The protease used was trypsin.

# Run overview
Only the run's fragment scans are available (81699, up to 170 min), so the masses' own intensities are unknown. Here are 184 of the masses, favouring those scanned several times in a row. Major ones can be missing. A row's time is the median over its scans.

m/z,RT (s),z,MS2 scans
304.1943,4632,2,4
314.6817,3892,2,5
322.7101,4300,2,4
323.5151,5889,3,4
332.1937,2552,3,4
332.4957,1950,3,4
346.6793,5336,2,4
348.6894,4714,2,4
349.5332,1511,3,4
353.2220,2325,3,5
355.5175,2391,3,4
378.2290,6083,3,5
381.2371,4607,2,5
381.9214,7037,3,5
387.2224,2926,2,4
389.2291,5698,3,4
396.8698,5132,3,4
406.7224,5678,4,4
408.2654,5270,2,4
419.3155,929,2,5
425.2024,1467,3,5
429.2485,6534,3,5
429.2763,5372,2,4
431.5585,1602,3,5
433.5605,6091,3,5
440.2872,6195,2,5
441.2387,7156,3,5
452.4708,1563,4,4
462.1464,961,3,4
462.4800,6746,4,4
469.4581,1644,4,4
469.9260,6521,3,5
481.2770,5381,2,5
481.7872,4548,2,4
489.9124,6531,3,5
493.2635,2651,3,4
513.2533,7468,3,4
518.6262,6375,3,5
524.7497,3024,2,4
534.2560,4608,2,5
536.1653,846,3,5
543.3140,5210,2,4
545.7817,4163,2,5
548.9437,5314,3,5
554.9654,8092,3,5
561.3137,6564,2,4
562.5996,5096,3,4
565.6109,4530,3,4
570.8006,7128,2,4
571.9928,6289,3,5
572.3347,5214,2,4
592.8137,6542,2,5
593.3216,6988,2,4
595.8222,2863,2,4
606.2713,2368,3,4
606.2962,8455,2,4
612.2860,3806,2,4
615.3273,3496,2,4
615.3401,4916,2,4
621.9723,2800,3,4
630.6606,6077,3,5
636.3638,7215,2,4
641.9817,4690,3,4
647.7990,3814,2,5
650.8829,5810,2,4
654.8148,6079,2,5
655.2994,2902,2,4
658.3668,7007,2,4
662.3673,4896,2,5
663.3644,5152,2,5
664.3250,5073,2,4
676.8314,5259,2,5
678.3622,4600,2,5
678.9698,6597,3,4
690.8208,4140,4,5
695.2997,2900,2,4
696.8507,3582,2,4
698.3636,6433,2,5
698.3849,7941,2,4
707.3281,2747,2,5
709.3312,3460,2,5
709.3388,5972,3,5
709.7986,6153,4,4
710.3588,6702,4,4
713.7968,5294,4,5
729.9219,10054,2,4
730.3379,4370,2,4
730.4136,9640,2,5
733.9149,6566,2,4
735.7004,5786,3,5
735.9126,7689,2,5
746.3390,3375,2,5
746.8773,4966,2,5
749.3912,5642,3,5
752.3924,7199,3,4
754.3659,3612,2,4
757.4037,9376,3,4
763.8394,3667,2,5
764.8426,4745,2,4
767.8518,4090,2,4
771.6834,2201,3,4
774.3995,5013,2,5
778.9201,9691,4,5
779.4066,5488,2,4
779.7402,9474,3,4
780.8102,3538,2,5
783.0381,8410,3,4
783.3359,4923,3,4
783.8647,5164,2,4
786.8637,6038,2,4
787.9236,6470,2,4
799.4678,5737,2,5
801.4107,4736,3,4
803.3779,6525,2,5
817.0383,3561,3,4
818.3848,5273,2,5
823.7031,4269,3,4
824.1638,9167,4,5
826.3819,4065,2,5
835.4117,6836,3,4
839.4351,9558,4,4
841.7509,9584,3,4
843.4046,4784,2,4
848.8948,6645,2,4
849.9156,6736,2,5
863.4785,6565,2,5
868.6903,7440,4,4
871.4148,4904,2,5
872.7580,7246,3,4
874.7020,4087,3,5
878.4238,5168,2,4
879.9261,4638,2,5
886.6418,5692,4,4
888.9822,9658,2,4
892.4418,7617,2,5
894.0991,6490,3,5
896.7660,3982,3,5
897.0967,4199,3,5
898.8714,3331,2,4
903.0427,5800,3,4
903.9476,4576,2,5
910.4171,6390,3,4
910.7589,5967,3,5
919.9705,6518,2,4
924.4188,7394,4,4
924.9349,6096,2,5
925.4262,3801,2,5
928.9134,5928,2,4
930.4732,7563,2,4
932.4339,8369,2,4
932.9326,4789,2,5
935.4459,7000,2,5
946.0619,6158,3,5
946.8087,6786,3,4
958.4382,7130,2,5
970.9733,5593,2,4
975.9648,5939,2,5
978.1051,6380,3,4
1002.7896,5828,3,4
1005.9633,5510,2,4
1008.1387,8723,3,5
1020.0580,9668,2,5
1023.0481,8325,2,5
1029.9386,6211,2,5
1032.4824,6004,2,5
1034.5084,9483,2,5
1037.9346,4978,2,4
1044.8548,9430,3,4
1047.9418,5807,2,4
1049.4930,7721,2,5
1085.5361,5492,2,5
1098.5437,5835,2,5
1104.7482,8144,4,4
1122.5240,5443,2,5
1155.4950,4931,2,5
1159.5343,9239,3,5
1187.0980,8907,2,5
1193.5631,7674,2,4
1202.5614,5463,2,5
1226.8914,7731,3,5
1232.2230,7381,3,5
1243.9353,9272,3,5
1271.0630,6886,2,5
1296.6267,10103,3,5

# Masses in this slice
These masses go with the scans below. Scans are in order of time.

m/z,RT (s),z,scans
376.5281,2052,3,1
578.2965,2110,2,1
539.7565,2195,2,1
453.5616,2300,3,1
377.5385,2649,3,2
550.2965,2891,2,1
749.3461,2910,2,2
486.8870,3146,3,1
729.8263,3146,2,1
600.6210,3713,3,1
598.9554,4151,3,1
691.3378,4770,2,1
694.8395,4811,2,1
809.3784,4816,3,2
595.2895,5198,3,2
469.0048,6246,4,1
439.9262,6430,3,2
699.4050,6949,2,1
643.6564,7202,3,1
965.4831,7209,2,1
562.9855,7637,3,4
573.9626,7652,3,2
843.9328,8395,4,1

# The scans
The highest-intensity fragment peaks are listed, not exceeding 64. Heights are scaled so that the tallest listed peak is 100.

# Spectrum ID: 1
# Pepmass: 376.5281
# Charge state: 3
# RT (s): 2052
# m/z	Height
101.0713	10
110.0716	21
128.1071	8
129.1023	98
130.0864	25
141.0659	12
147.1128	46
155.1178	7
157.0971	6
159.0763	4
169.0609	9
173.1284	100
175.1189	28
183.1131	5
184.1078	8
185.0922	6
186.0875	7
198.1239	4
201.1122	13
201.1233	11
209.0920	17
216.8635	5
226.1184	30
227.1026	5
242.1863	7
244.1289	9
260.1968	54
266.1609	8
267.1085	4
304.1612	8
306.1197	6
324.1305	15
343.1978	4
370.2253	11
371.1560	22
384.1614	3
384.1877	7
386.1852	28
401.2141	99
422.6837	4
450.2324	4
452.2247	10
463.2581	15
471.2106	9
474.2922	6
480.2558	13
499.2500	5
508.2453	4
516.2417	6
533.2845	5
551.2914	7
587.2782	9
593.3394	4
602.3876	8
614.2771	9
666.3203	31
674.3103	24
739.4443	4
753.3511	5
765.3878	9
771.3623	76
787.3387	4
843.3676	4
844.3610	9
Possible sequences: {"IDKPSADPER": "99%"}
Peak labels:
mz,ion
175.1189,y1
201.1122,y3(2+)
201.1233,a2
304.1612,y2
371.1560,int PSAD
384.1877,y3-NH3
386.1852,y7(2+)
401.2141,y3
450.2324,y8(2+)
516.2417,y4
587.2782,y5
674.3103,y6
753.3511,y7-H2O
771.3623,y7

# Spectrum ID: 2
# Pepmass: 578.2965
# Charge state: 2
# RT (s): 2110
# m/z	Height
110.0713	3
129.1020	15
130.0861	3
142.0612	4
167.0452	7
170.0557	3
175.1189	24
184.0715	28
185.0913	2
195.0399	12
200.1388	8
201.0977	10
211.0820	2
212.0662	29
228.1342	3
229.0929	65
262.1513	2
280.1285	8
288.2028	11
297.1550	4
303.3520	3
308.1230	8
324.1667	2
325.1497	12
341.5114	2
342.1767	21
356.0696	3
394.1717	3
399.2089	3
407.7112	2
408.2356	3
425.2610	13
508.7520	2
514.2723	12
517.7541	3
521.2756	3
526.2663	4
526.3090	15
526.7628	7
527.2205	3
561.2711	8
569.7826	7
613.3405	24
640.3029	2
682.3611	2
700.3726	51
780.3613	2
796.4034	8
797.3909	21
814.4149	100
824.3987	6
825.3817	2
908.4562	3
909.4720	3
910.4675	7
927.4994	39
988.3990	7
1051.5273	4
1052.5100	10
Possible sequences: {"NNLNSSTHIR": "99%"}
Peak labels:
mz,ion
110.0713,immonium H
175.1189,y1
200.1388,int NL-CO
201.0977,a2
211.0820,b2-H2O
212.0662,b2-NH3
228.1342,int NL
229.0929,b2
288.2028,y2
324.1667,b3-H2O
325.1497,b3-NH3
342.1767,b3
407.7112,y7(2+)
408.2356,y3-NH3
425.2610,y3
521.2756,y9(2+)
526.3090,y4
569.7826,p-NH3(2+)
613.3405,y5
682.3611,y6-H2O
700.3726,y6
796.4034,y7-H2O
797.3909,y7-NH3
814.4149,y7
910.4675,y8-NH3
927.4994,y8

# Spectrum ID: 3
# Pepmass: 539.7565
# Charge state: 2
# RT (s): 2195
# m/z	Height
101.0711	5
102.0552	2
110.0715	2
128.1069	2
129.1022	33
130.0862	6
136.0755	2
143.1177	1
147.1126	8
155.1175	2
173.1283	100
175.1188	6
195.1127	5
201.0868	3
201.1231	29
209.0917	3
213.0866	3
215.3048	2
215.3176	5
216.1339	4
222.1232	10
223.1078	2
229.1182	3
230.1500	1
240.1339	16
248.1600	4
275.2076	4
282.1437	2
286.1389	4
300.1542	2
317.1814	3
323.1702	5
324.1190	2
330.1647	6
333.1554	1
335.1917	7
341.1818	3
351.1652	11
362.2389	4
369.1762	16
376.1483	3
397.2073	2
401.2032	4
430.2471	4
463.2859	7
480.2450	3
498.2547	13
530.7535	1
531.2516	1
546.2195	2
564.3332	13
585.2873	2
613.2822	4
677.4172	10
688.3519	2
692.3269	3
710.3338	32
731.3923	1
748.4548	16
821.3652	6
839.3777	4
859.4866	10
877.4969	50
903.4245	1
Possible sequences: {"[Gln->pyro-Glu]-QKEPDYSTK": "99%"}
Peak labels:
mz,ion
101.0711,immonium Q
102.0552,immonium E
129.1022,y1-H2O
130.0862,y1-NH3
136.0755,immonium Y
147.1126,y1
222.1232,b2-H2O
223.1078,b2-NH3
230.1500,y2-H2O
240.1339,b2
248.1600,y2
317.1814,y3-H2O
335.1917,y3
341.1818,a3
351.1652,b3-H2O
369.1762,b3
376.1483,int PDY
480.2450,y4-H2O
498.2547,y4
530.7535,p-H2O(2+)
531.2516,p-H2O(2+) M+1
613.2822,y5
692.3269,y6-H2O
710.3338,y6
821.3652,y7-H2O
839.3777,y7
Probable co-eluting peptide: TVEALTTSKK (2+), giving b2 201.1231, y2 275.2076, b3 330.1647, y3 362.2389, b4 401.2032, y4 463.2859, y5 564.3332, y6 677.4172, y7 748.4548, y8 877.4969

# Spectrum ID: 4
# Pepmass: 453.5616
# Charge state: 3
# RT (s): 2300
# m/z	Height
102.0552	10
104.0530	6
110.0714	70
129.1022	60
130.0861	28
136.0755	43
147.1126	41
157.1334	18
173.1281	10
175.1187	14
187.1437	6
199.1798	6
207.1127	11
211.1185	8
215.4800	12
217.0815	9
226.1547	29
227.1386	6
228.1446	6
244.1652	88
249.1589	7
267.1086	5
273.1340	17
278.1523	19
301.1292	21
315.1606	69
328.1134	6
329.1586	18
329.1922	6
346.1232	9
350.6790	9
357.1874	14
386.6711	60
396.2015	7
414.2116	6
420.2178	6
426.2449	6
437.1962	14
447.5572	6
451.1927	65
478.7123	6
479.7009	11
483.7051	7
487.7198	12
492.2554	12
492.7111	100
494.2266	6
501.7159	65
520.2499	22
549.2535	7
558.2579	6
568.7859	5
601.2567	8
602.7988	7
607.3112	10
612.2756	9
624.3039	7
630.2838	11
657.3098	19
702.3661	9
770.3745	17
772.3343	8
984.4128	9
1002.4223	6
Possible sequences: {"AREYHDETLPK": "99%"}
Peak labels:
mz,ion
102.0552,immonium E
110.0714,immonium H
129.1022,y1-H2O
130.0861,y1-NH3
136.0755,immonium Y
147.1126,y1
211.1185,b2-NH3
226.1547,y2-H2O
227.1386,y2-NH3
228.1446,b2
244.1652,y2
273.1340,int YH-CO
301.1292,int YH
328.1134,int DET-H2O
329.1586,b5(2+)
329.1922,a3
346.1232,int DET
357.1874,b3
386.6711,b6(2+)
420.2178,y7(2+)
447.5572,p-H2O(3+)
451.1927,b7(2+)
492.2554,a4
492.7111,b8-H2O(2+)
501.7159,b8(2+)
520.2499,b4
549.2535,b9-H2O(2+)
558.2579,b9(2+)
657.3098,b5
702.3661,y6
772.3343,b6
984.4128,b8-H2O
1002.4223,b8

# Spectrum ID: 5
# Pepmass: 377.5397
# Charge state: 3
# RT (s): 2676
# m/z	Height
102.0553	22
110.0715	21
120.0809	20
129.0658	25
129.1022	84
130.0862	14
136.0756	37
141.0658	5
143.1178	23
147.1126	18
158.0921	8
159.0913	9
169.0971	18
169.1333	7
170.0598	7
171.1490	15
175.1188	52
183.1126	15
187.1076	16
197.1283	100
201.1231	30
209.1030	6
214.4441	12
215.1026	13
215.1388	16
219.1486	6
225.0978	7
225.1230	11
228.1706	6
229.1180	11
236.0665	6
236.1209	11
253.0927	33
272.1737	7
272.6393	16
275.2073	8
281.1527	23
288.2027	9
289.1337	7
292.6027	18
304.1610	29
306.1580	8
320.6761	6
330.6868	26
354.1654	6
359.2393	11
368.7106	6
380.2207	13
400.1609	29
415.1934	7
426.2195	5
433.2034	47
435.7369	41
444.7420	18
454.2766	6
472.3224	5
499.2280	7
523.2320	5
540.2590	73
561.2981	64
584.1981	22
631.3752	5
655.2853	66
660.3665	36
Possible sequences: {"ELEVVKEER": "50%", "EIEVVKEER": "50%"}
I/L variants: identical fragment masses.
Peak labels for the first candidate:
mz,ion
102.0553,a1
158.0921,y1-NH3
175.1188,y1
215.1388,a2
225.1230,b2-H2O
272.6393,y4-NH3(2+)
281.1527,y4(2+)
304.1610,y2
330.6868,y5(2+)
354.1654,b3-H2O
380.2207,y6(2+)
415.1934,y3-H2O
433.2034,y3
435.7369,y7-H2O(2+)
444.7420,y7(2+)
561.2981,y4
660.3665,y5

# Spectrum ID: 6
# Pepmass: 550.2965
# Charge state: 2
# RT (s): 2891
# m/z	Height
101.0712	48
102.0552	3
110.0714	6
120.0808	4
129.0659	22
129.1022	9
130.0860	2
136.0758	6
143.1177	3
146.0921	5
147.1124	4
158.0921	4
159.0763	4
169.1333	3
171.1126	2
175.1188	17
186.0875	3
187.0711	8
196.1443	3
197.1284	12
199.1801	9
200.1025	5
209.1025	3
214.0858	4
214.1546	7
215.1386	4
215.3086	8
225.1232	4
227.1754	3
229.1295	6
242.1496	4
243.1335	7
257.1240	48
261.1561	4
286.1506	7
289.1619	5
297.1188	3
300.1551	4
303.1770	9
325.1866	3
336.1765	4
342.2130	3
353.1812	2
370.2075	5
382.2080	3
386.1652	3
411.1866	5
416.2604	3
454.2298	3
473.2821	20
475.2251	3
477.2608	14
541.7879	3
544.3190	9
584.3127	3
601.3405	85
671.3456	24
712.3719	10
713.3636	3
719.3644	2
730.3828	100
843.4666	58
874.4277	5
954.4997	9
Possible sequences: {"GAQIEGAGIQR": "99%"}
Peak labels:
mz,ion
101.0712,a2
102.0552,immonium E
129.0659,b2
143.1177,int GI-CO
158.0921,y1-NH3
159.0763,int EG-CO
171.1126,int GI
175.1188,y1
186.0875,int GAG
187.0711,int EG
200.1025,int AQ
214.1546,int QI-CO
215.1386,int IE-CO
225.1232,int IE-H2O
229.1295,a3
242.1496,int QI
243.1335,int IE
257.1240,b3
286.1506,y2-NH3
300.1551,int IEG
303.1770,y2
342.2130,a4
353.1812,b4-NH3
370.2075,b4
416.2604,y3
473.2821,y4
477.2608,y9-H2O(2+)
544.3190,y5
584.3127,y6-NH3
601.3405,y6
712.3719,y7-H2O
730.3828,y7
843.4666,y8
954.4997,y9-NH3

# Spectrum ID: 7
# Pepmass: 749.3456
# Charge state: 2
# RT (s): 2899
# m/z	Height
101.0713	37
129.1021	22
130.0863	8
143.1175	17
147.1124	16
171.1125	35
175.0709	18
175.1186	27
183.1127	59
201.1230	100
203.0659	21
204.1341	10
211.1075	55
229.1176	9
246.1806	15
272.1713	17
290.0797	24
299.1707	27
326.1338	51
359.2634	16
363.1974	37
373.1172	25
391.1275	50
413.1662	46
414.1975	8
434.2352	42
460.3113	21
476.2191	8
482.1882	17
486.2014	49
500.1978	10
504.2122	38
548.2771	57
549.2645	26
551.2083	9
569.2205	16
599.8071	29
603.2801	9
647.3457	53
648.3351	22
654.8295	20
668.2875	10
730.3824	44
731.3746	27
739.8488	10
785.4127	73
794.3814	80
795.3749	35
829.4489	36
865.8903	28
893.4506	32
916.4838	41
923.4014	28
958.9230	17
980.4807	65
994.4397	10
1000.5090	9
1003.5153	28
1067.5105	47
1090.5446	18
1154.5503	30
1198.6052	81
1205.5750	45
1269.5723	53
Possible sequences: {"EVDSSSVM[Oxidation]VNASTR": "99%"}
Peak labels:
mz,ion
175.1186,y1
201.1230,a2
211.1075,b2-H2O
229.1176,b2
326.1338,b3-H2O
363.1974,y3
413.1662,b4-H2O
434.2352,y4
500.1978,b5-H2O
548.2771,y5
647.3457,y6
730.3824,y7-CH4SO
794.3814,y7
829.4489,y8-CH4SO
893.4506,y8
916.4838,y9-CH4SO
980.4807,y9
1003.5153,y10-CH4SO
1067.5105,y10
1090.5446,y11-CH4SO
1154.5503,y11
1205.5750,y12-CH4SO
1269.5723,y12

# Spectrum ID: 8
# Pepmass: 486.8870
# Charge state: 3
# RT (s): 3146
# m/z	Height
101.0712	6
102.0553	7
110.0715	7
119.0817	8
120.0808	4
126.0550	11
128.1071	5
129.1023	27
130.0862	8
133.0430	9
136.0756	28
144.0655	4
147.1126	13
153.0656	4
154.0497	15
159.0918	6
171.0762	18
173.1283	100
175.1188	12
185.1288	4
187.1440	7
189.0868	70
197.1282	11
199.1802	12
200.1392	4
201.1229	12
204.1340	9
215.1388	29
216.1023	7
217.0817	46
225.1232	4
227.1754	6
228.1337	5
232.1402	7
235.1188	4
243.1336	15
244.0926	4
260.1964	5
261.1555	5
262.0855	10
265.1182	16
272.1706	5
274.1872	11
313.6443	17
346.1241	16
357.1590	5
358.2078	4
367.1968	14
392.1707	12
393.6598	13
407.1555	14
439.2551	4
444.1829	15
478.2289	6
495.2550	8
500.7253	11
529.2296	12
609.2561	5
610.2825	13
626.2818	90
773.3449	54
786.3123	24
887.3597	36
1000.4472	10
Possible sequences: {"SEELLTC[Carbamidomethyl]PHC[Carbamidomethyl]GR": "99%"}
Peak labels:
mz,ion
102.0553,immonium E
110.0715,immonium H
133.0430,immonium C(cam)
175.1188,y1
187.1440,int LT-CO
189.0868,a2
197.1282,int LT-H2O
199.1802,int LL-CO
215.1388,int LT
217.0817,b2
225.1232,int EL-H2O
227.1754,int LL
232.1402,y2
235.1188,int PH
243.1336,int EL
262.0855,int TC[Carbamidomethyl]
265.1182,y4(2+)
313.6443,y5(2+)
346.1241,b3
392.1707,y3
393.6598,y6(2+)
444.1829,y7(2+)
500.7253,y8(2+)
529.2296,y4
609.2561,y5-NH3
626.2818,y5
786.3123,y6
887.3597,y7
1000.4472,y8

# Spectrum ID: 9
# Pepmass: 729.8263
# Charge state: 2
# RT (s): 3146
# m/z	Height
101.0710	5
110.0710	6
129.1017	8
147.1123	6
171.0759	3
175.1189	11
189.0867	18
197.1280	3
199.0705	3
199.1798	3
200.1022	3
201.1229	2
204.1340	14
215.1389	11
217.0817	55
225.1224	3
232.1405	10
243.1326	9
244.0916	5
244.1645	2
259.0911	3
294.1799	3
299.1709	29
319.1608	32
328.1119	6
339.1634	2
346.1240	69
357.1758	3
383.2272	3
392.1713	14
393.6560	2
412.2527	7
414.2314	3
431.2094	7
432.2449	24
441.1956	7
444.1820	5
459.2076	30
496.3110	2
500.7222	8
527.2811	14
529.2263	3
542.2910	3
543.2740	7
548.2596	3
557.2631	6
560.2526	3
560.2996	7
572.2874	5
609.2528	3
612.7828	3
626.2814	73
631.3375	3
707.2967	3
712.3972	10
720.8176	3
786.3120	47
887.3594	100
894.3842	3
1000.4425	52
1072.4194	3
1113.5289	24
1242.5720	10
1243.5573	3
The same neutral mass as scan 8, at another charge and at about the same time. Recurring here: that scan's y4, y5, y6, y6(2+), y7, y7(2+), y8 and y8(2+).
Possible sequences: {"SEELLTC[Carbamidomethyl]PHC[Carbamidomethyl]GR": "99%"}
Peak labels:
mz,ion
110.0710,immonium H
175.1189,y1
189.0867,a2
197.1280,int LT-H2O
199.0705,b2-H2O
215.1389,int LT
217.0817,b2
225.1224,int EL-H2O
232.1405,y2
243.1326,int EL
259.0911,int EE
328.1119,b3-H2O
346.1240,b3
392.1713,y3
393.6560,y6(2+)
431.2094,a4
441.1956,b4-H2O
444.1820,y7(2+)
459.2076,b4
500.7222,y8(2+)
529.2263,y4
548.2596,y9-H2O(2+)
557.2631,y9(2+)
572.2874,b5
609.2528,y5-NH3
612.7828,y10-H2O(2+)
626.2814,y5
720.8176,p-H2O(2+)
786.3120,y6
887.3594,y7
1000.4425,y8
1113.5289,y9
1242.5720,y10

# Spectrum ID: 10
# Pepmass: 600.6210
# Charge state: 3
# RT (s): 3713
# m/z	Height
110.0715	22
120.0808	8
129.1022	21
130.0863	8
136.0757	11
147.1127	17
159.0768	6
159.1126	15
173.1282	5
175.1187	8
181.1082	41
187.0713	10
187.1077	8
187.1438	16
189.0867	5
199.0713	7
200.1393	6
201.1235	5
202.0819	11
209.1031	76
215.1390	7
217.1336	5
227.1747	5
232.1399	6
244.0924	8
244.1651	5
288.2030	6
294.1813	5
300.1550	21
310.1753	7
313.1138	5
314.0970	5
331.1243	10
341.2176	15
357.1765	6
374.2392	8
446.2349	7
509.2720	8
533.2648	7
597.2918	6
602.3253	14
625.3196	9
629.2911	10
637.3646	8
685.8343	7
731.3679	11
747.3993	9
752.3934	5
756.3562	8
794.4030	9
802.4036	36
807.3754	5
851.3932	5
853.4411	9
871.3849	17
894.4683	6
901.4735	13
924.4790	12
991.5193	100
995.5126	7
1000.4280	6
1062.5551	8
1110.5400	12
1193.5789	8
Possible sequences: {"VSNELM[Oxidation]DAATDKGSAFK": "99%"}
Peak labels:
mz,ion
120.0808,immonium F
129.1022,y1-H2O
130.0863,y1-NH3
147.1127,y1
159.1126,a2
187.1077,b2
294.1813,y2
509.2720,y5
597.2918,y12-CH4SO(2+)
629.2911,y12(2+)
637.3646,y6
685.8343,y13(2+)
752.3934,y7
807.3754,y15(2+)
853.4411,y8
924.4790,y9
995.5126,y10
1110.5400,y11
1193.5789,y12-CH4SO

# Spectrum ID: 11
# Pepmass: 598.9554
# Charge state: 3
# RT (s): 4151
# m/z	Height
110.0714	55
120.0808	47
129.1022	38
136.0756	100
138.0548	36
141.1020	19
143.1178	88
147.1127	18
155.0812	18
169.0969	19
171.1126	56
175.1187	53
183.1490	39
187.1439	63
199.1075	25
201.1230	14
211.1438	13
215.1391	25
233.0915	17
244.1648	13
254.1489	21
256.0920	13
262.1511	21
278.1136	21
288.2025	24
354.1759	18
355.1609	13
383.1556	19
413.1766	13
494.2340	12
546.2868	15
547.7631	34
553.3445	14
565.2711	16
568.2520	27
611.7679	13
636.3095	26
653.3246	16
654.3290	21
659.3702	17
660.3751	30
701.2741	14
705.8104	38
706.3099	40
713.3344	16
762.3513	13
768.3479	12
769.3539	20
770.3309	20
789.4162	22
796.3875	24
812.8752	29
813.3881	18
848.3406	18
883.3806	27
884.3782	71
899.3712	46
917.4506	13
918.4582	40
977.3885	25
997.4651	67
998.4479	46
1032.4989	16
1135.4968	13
Possible sequences: {"GITISTSHVEYESDTR": "99%"}
Peak labels:
mz,ion
110.0714,immonium H
136.0756,immonium Y
143.1178,a2
171.1126,b2
175.1187,y1
244.1648,a3
254.1489,b3-H2O
413.1766,int STSH
568.2520,y9(2+)
611.7679,y10(2+)
705.8104,y12(2+)
706.3099,y12(2+) M+1
762.3513,y13(2+)
770.3309,y6
812.8752,y14(2+)
899.3712,y7
998.4479,y8
1135.4968,y9

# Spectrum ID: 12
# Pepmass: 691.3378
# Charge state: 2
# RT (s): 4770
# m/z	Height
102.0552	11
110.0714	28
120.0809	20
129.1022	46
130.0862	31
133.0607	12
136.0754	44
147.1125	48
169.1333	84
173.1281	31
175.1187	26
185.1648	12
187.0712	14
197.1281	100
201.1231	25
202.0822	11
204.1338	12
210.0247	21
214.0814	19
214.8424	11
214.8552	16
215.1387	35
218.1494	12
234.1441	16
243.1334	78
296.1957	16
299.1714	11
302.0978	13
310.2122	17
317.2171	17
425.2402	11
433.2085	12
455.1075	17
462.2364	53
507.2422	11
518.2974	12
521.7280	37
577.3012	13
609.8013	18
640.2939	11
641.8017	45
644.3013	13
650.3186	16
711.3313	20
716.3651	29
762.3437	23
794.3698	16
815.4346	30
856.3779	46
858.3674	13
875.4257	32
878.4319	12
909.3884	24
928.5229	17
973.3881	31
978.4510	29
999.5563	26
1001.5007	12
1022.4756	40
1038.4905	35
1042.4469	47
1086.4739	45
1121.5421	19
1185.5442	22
Possible sequences: {"VPVLDM[Oxidation]ASNYEK": "99%"}
Peak labels:
mz,ion
102.0552,immonium E
129.1022,y1-H2O
130.0862,y1-NH3
136.0754,immonium Y
147.1125,y1
169.1333,a2
197.1281,b2
296.1957,b3
310.2122,int PVL
425.2402,int PVLD
609.8013,y11-CH4SO(2+)
640.2939,y5
641.8017,y11(2+)
711.3313,y6
794.3698,y7-CH4SO
858.3674,y7
909.3884,y8-CH4SO
973.3881,y8
1022.4756,y9-CH4SO
1086.4739,y9
1121.5421,y10-CH4SO
1185.5442,y10

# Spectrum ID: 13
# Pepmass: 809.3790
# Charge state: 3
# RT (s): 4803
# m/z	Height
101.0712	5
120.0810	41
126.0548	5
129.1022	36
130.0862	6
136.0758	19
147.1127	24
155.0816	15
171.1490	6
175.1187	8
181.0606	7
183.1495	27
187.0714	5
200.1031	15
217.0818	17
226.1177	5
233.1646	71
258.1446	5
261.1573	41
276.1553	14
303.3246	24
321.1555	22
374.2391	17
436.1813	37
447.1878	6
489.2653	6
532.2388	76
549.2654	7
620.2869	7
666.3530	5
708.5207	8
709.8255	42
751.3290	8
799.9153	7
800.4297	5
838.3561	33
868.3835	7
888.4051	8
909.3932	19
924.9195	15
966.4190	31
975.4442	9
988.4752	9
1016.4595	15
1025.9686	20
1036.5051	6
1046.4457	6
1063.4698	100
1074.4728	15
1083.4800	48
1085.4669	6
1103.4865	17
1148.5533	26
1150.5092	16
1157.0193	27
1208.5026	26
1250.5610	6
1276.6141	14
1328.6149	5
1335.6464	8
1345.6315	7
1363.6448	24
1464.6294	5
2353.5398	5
Possible sequences: {"IFDTTLRDGEQSPGASMNTEEK": "99%"}
Peak labels:
mz,ion
101.0712,immonium Q
120.0810,immonium F
129.1022,y1-H2O
130.0862,y1-NH3
147.1127,y1
155.0816,int PG
187.0714,int GE
217.0818,int DT
226.1177,int PGA
233.1646,a2
258.1446,y2-H2O
261.1573,b2
276.1553,y2
532.2388,y10(2+)
620.2869,y5
751.3290,y6
838.3561,y7
868.3835,y16(2+)
909.3932,y8
924.9195,y17(2+)
966.4190,y9
975.4442,y18(2+)
1025.9686,y19(2+)
1046.4457,y10-NH3
1063.4698,y10
1074.4728,y20-H2O(2+)
1083.4800,y20(2+)
1148.5533,b10
1150.5092,y11
1157.0193,y21(2+)
1276.6141,b11
1335.6464,a12
1345.6315,b12-H2O
1363.6448,b12
1464.6294,y14

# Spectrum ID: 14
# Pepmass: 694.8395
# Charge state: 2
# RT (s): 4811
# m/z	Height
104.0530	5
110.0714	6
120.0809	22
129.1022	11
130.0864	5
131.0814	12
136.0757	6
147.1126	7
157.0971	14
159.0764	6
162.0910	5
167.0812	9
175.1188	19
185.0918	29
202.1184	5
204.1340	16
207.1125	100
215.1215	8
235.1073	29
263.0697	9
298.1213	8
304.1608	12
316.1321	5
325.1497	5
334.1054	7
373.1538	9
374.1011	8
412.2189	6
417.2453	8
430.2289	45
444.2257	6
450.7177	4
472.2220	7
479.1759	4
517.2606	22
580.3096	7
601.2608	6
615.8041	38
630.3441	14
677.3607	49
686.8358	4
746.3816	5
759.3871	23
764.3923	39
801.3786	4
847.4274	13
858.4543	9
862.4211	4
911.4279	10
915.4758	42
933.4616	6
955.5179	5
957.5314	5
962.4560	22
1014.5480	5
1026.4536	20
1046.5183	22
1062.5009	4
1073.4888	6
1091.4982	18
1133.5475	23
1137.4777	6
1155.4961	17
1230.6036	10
Possible sequences: {"SAPSMGVELSPEGK": "99%"}
Peak labels:
mz,ion
104.0530,immonium M
129.1022,y1-H2O
130.0864,y1-NH3
131.0814,a2
147.1126,y1
159.0764,b2
204.1340,y2
298.1213,int PSM-H2O
316.1321,int PSM
325.1497,b4-H2O
373.1538,int PSMG
412.2189,y4-H2O
430.2289,y4
472.2220,int PSMGV
517.2606,y5
601.2608,int PSMGVE
615.8041,y12(2+)
630.3441,y6
759.3871,y7
858.4543,y8
915.4758,y9
1046.5183,y10
1133.5475,y11
1230.6036,y12

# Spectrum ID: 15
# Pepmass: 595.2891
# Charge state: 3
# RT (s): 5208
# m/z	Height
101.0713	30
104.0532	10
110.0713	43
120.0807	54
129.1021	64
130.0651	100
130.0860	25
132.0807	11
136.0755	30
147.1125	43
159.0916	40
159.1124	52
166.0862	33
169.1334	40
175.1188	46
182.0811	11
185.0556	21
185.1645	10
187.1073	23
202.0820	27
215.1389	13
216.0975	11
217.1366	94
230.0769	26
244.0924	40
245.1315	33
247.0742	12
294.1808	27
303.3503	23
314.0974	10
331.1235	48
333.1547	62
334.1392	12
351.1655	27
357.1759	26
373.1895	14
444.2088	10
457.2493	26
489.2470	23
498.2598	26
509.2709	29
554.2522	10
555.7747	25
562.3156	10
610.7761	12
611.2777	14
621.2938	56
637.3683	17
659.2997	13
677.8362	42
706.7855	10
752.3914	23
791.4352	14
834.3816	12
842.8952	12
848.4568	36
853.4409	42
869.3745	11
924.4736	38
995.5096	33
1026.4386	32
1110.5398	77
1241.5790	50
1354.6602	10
Relative to scan 10, this peptide measures about 16.00 Da lighter. The peaks in common include scan 10's y2, y5, y6, y7, y8, y9, y10 and y11. Shifted by that mass, divided by the ion's charge: that scan's y12(2+) to 621.2938, y13(2+) to 677.8362.
Possible sequences: {"VSNELMDAATDKGSAFK": "99%"}
Peak labels:
mz,ion
104.0532,immonium M
120.0807,immonium F
129.1021,y1-H2O
130.0860,y1-NH3
147.1125,y1
159.1124,a2
187.1073,b2
216.0975,int GSA
294.1808,y2
331.1235,int SNE
357.1759,int NEL
444.2088,int SNEL
498.2598,y10(2+)
509.2709,y5
555.7747,y11(2+)
621.2938,y12(2+)
637.3683,y6
677.8362,y13(2+)
752.3914,y7
834.3816,y16-NH3(2+)
842.8952,y16(2+)
853.4409,y8
924.4736,y9
995.5096,y10
1110.5398,y11
1241.5790,y12
1354.6602,y13

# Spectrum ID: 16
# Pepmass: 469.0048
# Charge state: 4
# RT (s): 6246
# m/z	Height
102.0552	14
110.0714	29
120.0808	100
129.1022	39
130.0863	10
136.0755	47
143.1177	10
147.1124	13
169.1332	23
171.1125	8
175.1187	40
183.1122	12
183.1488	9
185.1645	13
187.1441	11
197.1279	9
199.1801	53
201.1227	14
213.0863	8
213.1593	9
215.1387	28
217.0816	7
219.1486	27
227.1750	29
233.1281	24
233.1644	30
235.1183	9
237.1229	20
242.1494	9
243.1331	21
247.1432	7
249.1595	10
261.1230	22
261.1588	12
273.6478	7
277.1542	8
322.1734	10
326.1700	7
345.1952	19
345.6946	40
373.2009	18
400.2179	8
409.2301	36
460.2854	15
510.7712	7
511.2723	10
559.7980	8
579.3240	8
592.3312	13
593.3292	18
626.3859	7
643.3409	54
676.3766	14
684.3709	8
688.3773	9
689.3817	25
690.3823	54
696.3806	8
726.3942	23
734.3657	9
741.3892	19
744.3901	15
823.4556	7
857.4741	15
Possible sequences: {"LIIETDAPYLTPHPHR": "98%"}
Peak labels:
mz,ion
102.0552,immonium E
110.0714,immonium H
136.0755,immonium Y
175.1187,y1
199.1801,a2
227.1750,b2
273.6478,y4(2+)
322.1734,y5(2+)
373.2009,y9(3+)
409.2301,y3
510.7712,y8(2+)
643.3409,y5
744.3901,y6
857.4741,y7

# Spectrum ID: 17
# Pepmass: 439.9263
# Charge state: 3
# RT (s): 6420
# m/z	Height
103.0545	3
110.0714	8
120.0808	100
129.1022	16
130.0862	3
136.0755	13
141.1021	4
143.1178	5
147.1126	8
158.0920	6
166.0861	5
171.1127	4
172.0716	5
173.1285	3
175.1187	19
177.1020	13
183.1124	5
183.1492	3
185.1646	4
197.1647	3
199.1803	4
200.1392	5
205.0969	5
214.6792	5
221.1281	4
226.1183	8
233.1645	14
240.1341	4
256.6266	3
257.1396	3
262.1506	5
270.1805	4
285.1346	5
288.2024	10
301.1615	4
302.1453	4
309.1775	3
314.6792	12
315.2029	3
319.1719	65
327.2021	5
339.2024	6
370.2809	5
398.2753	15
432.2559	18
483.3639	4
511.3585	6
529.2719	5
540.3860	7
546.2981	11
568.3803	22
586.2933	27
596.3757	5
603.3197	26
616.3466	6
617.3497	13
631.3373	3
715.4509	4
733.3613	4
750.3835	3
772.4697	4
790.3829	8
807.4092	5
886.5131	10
Possible sequences: {"KLGVIGFGNIGSR": "99%"}
Peak labels:
mz,ion
120.0808,immonium F
141.1021,b3-H2O(2+)
143.1178,int LG-CO
158.0920,y1-NH3
171.1127,int LG
172.0716,int GN
175.1187,y1
177.1020,int GF-CO
205.0969,int GF
262.1506,y2
270.1805,int LGV
301.1615,y3-H2O
302.1453,y3-NH3
319.1719,y3
327.2021,int GVIG
370.2809,a4
398.2753,b4
432.2559,y4
483.3639,a5
511.3585,b5
529.2719,y5-NH3
540.3860,a6
546.2981,y5
568.3803,b6
586.2933,y6-NH3
603.3197,y6
715.4509,b7
733.3613,y7-NH3
750.3835,y7
772.4697,b8
790.3829,y8-NH3
807.4092,y8
886.5131,b9

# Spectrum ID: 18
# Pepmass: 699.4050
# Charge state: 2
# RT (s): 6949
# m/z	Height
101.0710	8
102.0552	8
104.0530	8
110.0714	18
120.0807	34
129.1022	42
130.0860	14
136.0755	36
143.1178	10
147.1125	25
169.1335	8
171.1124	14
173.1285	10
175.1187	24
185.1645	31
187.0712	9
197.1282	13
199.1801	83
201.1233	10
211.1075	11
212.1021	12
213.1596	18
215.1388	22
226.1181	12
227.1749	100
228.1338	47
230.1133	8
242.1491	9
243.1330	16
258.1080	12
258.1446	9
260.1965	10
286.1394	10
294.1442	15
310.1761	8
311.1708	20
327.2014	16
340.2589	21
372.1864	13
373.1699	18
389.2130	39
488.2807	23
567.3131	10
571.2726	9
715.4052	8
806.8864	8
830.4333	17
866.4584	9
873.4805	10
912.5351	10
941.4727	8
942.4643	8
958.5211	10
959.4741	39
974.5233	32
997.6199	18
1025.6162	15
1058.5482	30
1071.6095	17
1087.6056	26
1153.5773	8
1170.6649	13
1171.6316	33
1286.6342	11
Possible sequences: {"ILLVEDNLVNQK": "99%"}
Peak labels:
mz,ion
101.0710,immonium Q
102.0552,immonium E
129.1022,y1-H2O
130.0860,y1-NH3
147.1125,y1
199.1801,a2
227.1749,b2
258.1446,y2-NH3
327.2014,int NLV
340.2589,b3
372.1864,y3-NH3
389.2130,y3
488.2807,y4
715.4052,y6
830.4333,y7
941.4727,y8-H2O
959.4741,y8
1058.5482,y9
1171.6316,y10

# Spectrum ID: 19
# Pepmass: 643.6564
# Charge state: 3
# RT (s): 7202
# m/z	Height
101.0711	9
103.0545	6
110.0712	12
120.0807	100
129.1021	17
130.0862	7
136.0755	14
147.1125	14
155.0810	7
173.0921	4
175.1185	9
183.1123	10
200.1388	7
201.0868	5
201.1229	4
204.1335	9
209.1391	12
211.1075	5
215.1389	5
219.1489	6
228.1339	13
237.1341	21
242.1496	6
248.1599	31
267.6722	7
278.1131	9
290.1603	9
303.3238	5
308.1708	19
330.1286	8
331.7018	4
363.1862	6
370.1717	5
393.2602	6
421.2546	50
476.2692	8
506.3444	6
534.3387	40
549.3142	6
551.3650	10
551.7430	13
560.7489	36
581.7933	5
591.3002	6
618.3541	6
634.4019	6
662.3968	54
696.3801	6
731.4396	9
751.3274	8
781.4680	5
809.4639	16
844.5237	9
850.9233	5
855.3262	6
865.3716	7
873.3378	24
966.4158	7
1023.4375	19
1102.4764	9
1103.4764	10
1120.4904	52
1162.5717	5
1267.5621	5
Possible sequences: {"HVAILQFPGTNC[Carbamidomethyl]DLDTK": "99%"}
Peak labels:
mz,ion
101.0711,immonium Q
110.0712,immonium H
120.0807,immonium F
129.1021,y1-H2O
130.0862,y1-NH3
147.1125,y1
155.0810,int PG
173.0921,y3-H2O(2+)
209.1391,a2
237.1341,b2
242.1496,int LQ
248.1599,y2
267.6722,b5(2+)
290.1603,b3-H2O
308.1708,b3
331.7018,b6(2+)
363.1862,y3
370.1717,int PGTN
393.2602,a4
421.2546,b4
476.2692,y4
506.3444,a5
534.3387,b5
551.7430,y10-H2O(2+)
560.7489,y10(2+)
591.3002,y5
634.4019,a6
662.3968,b6
751.3274,y6
781.4680,a7
809.4639,b7
865.3716,y7
966.4158,y8
1023.4375,y9
1102.4764,y10-H2O
1103.4764,y10-H2O M+1
1120.4904,y10
1267.5621,y11

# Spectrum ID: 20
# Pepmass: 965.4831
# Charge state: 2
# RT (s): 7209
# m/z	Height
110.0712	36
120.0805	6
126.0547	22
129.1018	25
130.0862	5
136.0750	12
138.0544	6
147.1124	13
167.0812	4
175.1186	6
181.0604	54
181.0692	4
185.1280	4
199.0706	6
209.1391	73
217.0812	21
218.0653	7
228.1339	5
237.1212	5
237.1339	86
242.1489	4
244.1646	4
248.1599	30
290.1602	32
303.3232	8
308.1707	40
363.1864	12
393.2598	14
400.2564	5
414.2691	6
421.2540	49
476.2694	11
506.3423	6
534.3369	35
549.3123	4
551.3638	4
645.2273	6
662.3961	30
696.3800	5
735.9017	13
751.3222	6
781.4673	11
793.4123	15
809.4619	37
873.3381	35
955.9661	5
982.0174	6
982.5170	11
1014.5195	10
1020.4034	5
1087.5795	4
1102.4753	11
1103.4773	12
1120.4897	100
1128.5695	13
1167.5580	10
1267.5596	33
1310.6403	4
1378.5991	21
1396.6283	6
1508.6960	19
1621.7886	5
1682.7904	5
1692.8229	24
Possible sequences: {"HVAILQFPGTNC[Carbamidomethyl]DLDTK picked at isotope +1": "99%"}
Peak labels:
mz,ion
110.0712,immonium H
120.0805,immonium F
129.1018,y1-H2O
130.0862,y1-NH3
147.1124,y1
185.1280,int AI
199.0706,int DT-H2O
209.1391,a2
217.0812,int DT
237.1339,b2
242.1489,int LQ
248.1599,y2
290.1602,b3-H2O
308.1707,b3
363.1864,y3
393.2598,a4
421.2540,b4
476.2694,y4
506.3423,a5
534.3369,b5
645.2273,int PGTNC[Carbamidomethyl]D
662.3961,b6
751.3222,y6
781.4673,a7
809.4619,b7
955.9661,p-H2O(2+)
1102.4753,y10-H2O
1103.4773,y10-H2O M+1
1120.4897,y10
1267.5596,y11
1378.5991,y12-NH3
1508.6960,y13
1621.7886,y14
1692.8229,y15

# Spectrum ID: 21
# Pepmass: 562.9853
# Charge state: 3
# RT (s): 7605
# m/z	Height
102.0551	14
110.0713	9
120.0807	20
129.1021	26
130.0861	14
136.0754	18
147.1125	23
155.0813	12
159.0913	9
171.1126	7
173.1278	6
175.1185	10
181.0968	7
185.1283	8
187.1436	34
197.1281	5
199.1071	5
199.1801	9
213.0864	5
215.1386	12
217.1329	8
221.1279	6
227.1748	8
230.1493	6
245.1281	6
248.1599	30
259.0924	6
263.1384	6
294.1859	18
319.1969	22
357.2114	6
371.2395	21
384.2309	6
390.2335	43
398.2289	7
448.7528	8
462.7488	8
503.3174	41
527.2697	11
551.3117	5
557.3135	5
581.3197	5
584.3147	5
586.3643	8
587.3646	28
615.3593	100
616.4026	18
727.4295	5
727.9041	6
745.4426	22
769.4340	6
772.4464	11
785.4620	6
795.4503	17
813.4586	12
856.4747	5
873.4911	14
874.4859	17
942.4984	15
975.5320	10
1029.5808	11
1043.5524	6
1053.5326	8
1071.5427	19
Possible sequences: {"TIRPFPTAELLEATK": "80%", "TIRPFPTEALLEATK": "20%"}
These differ by one swap of neighbours.
Peak labels for the first candidate:
mz,ion
102.0551,immonium E
120.0807,immonium F
129.1021,y1-H2O
130.0861,y1-NH3
147.1125,y1
171.1126,int PT-CO
181.0968,int PT-H2O
187.1436,a2
197.1281,b2-H2O
199.1071,int PT
199.1801,int LL-CO
215.1386,b2
217.1329,int PF-CO
227.1748,int LL
230.1493,y2-H2O
245.1281,int PF
248.1599,y2
319.1969,y3
371.2395,b3
398.2289,b7-H2O(2+)
557.3135,p-NH3(3+)
587.3646,a5
615.3593,b5
727.9041,y13-H2O(2+)
785.4620,a7
795.4503,b7-H2O
813.4586,b7
856.4747,y8-H2O
874.4859,y8
975.5320,y9

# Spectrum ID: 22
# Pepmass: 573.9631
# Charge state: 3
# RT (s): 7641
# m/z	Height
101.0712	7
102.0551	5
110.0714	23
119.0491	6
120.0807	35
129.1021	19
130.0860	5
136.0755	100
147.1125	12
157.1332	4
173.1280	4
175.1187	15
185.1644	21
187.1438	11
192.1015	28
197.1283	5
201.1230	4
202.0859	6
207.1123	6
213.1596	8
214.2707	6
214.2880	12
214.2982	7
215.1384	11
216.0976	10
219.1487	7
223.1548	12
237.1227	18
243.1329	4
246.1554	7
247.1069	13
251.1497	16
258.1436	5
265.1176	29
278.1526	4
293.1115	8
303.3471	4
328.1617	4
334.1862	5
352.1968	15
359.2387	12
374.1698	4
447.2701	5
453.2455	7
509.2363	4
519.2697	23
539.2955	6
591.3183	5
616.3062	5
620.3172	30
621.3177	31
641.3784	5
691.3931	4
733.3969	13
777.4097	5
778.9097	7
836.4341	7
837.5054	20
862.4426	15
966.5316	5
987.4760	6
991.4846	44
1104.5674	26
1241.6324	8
Possible sequences: {"YTTIHIEELTC[Carbamidomethyl]LAR": "99%"}
Peak labels:
mz,ion
102.0551,immonium E
110.0714,immonium H
136.0755,immonium Y
175.1187,y1
187.1438,int TI-CO
197.1283,int TI-H2O
215.1384,int TI
223.1548,int IH-CO
237.1227,a2
243.1329,int IE
246.1554,y2
247.1069,b2-H2O
251.1497,int IH
265.1176,b2
334.1862,int TIH-H2O
352.1968,int TIH
359.2387,y3
453.2455,int TTIH
509.2363,int HIEE
519.2697,y4
616.3062,b5
620.3172,y5
621.3177,y10(2+)
733.3969,y6
778.9097,y13(2+)
862.4426,y7
987.4760,b8
991.4846,y8
1104.5674,y9
1241.6324,y10

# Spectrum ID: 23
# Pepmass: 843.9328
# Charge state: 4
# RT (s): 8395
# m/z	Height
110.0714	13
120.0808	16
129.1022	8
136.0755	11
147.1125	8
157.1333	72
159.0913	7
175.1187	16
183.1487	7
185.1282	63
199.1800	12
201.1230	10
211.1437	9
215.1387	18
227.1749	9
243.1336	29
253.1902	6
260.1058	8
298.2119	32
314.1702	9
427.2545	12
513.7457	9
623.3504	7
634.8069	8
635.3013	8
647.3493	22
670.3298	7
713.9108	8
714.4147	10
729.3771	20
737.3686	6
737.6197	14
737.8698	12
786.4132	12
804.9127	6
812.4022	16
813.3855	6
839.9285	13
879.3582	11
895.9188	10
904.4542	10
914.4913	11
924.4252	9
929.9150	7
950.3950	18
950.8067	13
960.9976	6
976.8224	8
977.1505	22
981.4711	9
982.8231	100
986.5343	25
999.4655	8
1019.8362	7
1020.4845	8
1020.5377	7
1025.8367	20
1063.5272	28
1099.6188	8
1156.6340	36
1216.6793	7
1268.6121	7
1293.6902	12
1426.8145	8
Possible sequences: {"AIIEPGGSIRDDEVIEAANEHGISLYFTTVR": "90%"}
Peak labels:
mz,ion
110.0714,immonium H
120.0808,immonium F
136.0755,immonium Y
157.1333,a2
175.1187,y1
185.1282,b2
199.1800,int II-CO
201.1230,int SI
215.1387,int IE-CO
227.1749,int II
243.1336,int IE
298.2119,b3
314.1702,int IEA
427.2545,b4
623.3504,y5
647.3493,y11(2+)
786.4132,y6
839.9285,y15(2+)
904.4542,y16(2+)
960.9976,y17(2+)
982.8231,y27(3+)
986.5343,y8
1025.8367,y28(3+)
1063.5272,y29(3+)
1099.6188,y9
1156.6340,y10
1293.6902,y11

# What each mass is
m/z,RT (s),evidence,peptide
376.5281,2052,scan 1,IDKPSADPER
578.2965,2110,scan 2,NNLNSSTHIR
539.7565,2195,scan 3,[Gln->pyro-Glu]-QKEPDYSTK
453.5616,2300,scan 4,AREYHDETLPK
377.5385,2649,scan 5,ELEVVKEER (I or L uncertain)
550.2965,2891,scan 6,GAQIEGAGIQR
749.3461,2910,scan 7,EVDSSSVM[Oxidation]VNASTR
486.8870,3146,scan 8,SEELLTC[Carbamidomethyl]PHC[Carbamidomethyl]GR
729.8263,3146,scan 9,SEELLTC[Carbamidomethyl]PHC[Carbamidomethyl]GR
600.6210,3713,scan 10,VSNELM[Oxidation]DAATDKGSAFK
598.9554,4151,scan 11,GITISTSHVEYESDTR
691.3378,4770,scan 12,VPVLDM[Oxidation]ASNYEK
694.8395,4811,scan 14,SAPSMGVELSPEGK
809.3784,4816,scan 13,IFDTTLRDGEQSPGASMNTEEK
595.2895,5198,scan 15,VSNELMDAATDKGSAFK
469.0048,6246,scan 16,LIIETDAPYLTPHPHR
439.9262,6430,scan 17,KLGVIGFGNIGSR
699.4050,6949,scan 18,ILLVEDNLVNQK
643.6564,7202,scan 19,HVAILQFPGTNC[Carbamidomethyl]DLDTK
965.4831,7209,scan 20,HVAILQFPGTNC[Carbamidomethyl]DLDTK picked at isotope +1
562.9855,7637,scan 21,TIRPFPTAELLEATK (uncertain)
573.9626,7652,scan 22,YTTIHIEELTC[Carbamidomethyl]LAR
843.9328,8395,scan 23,AIIEPGGSIRDDEVIEAANEHGISLYFTTVR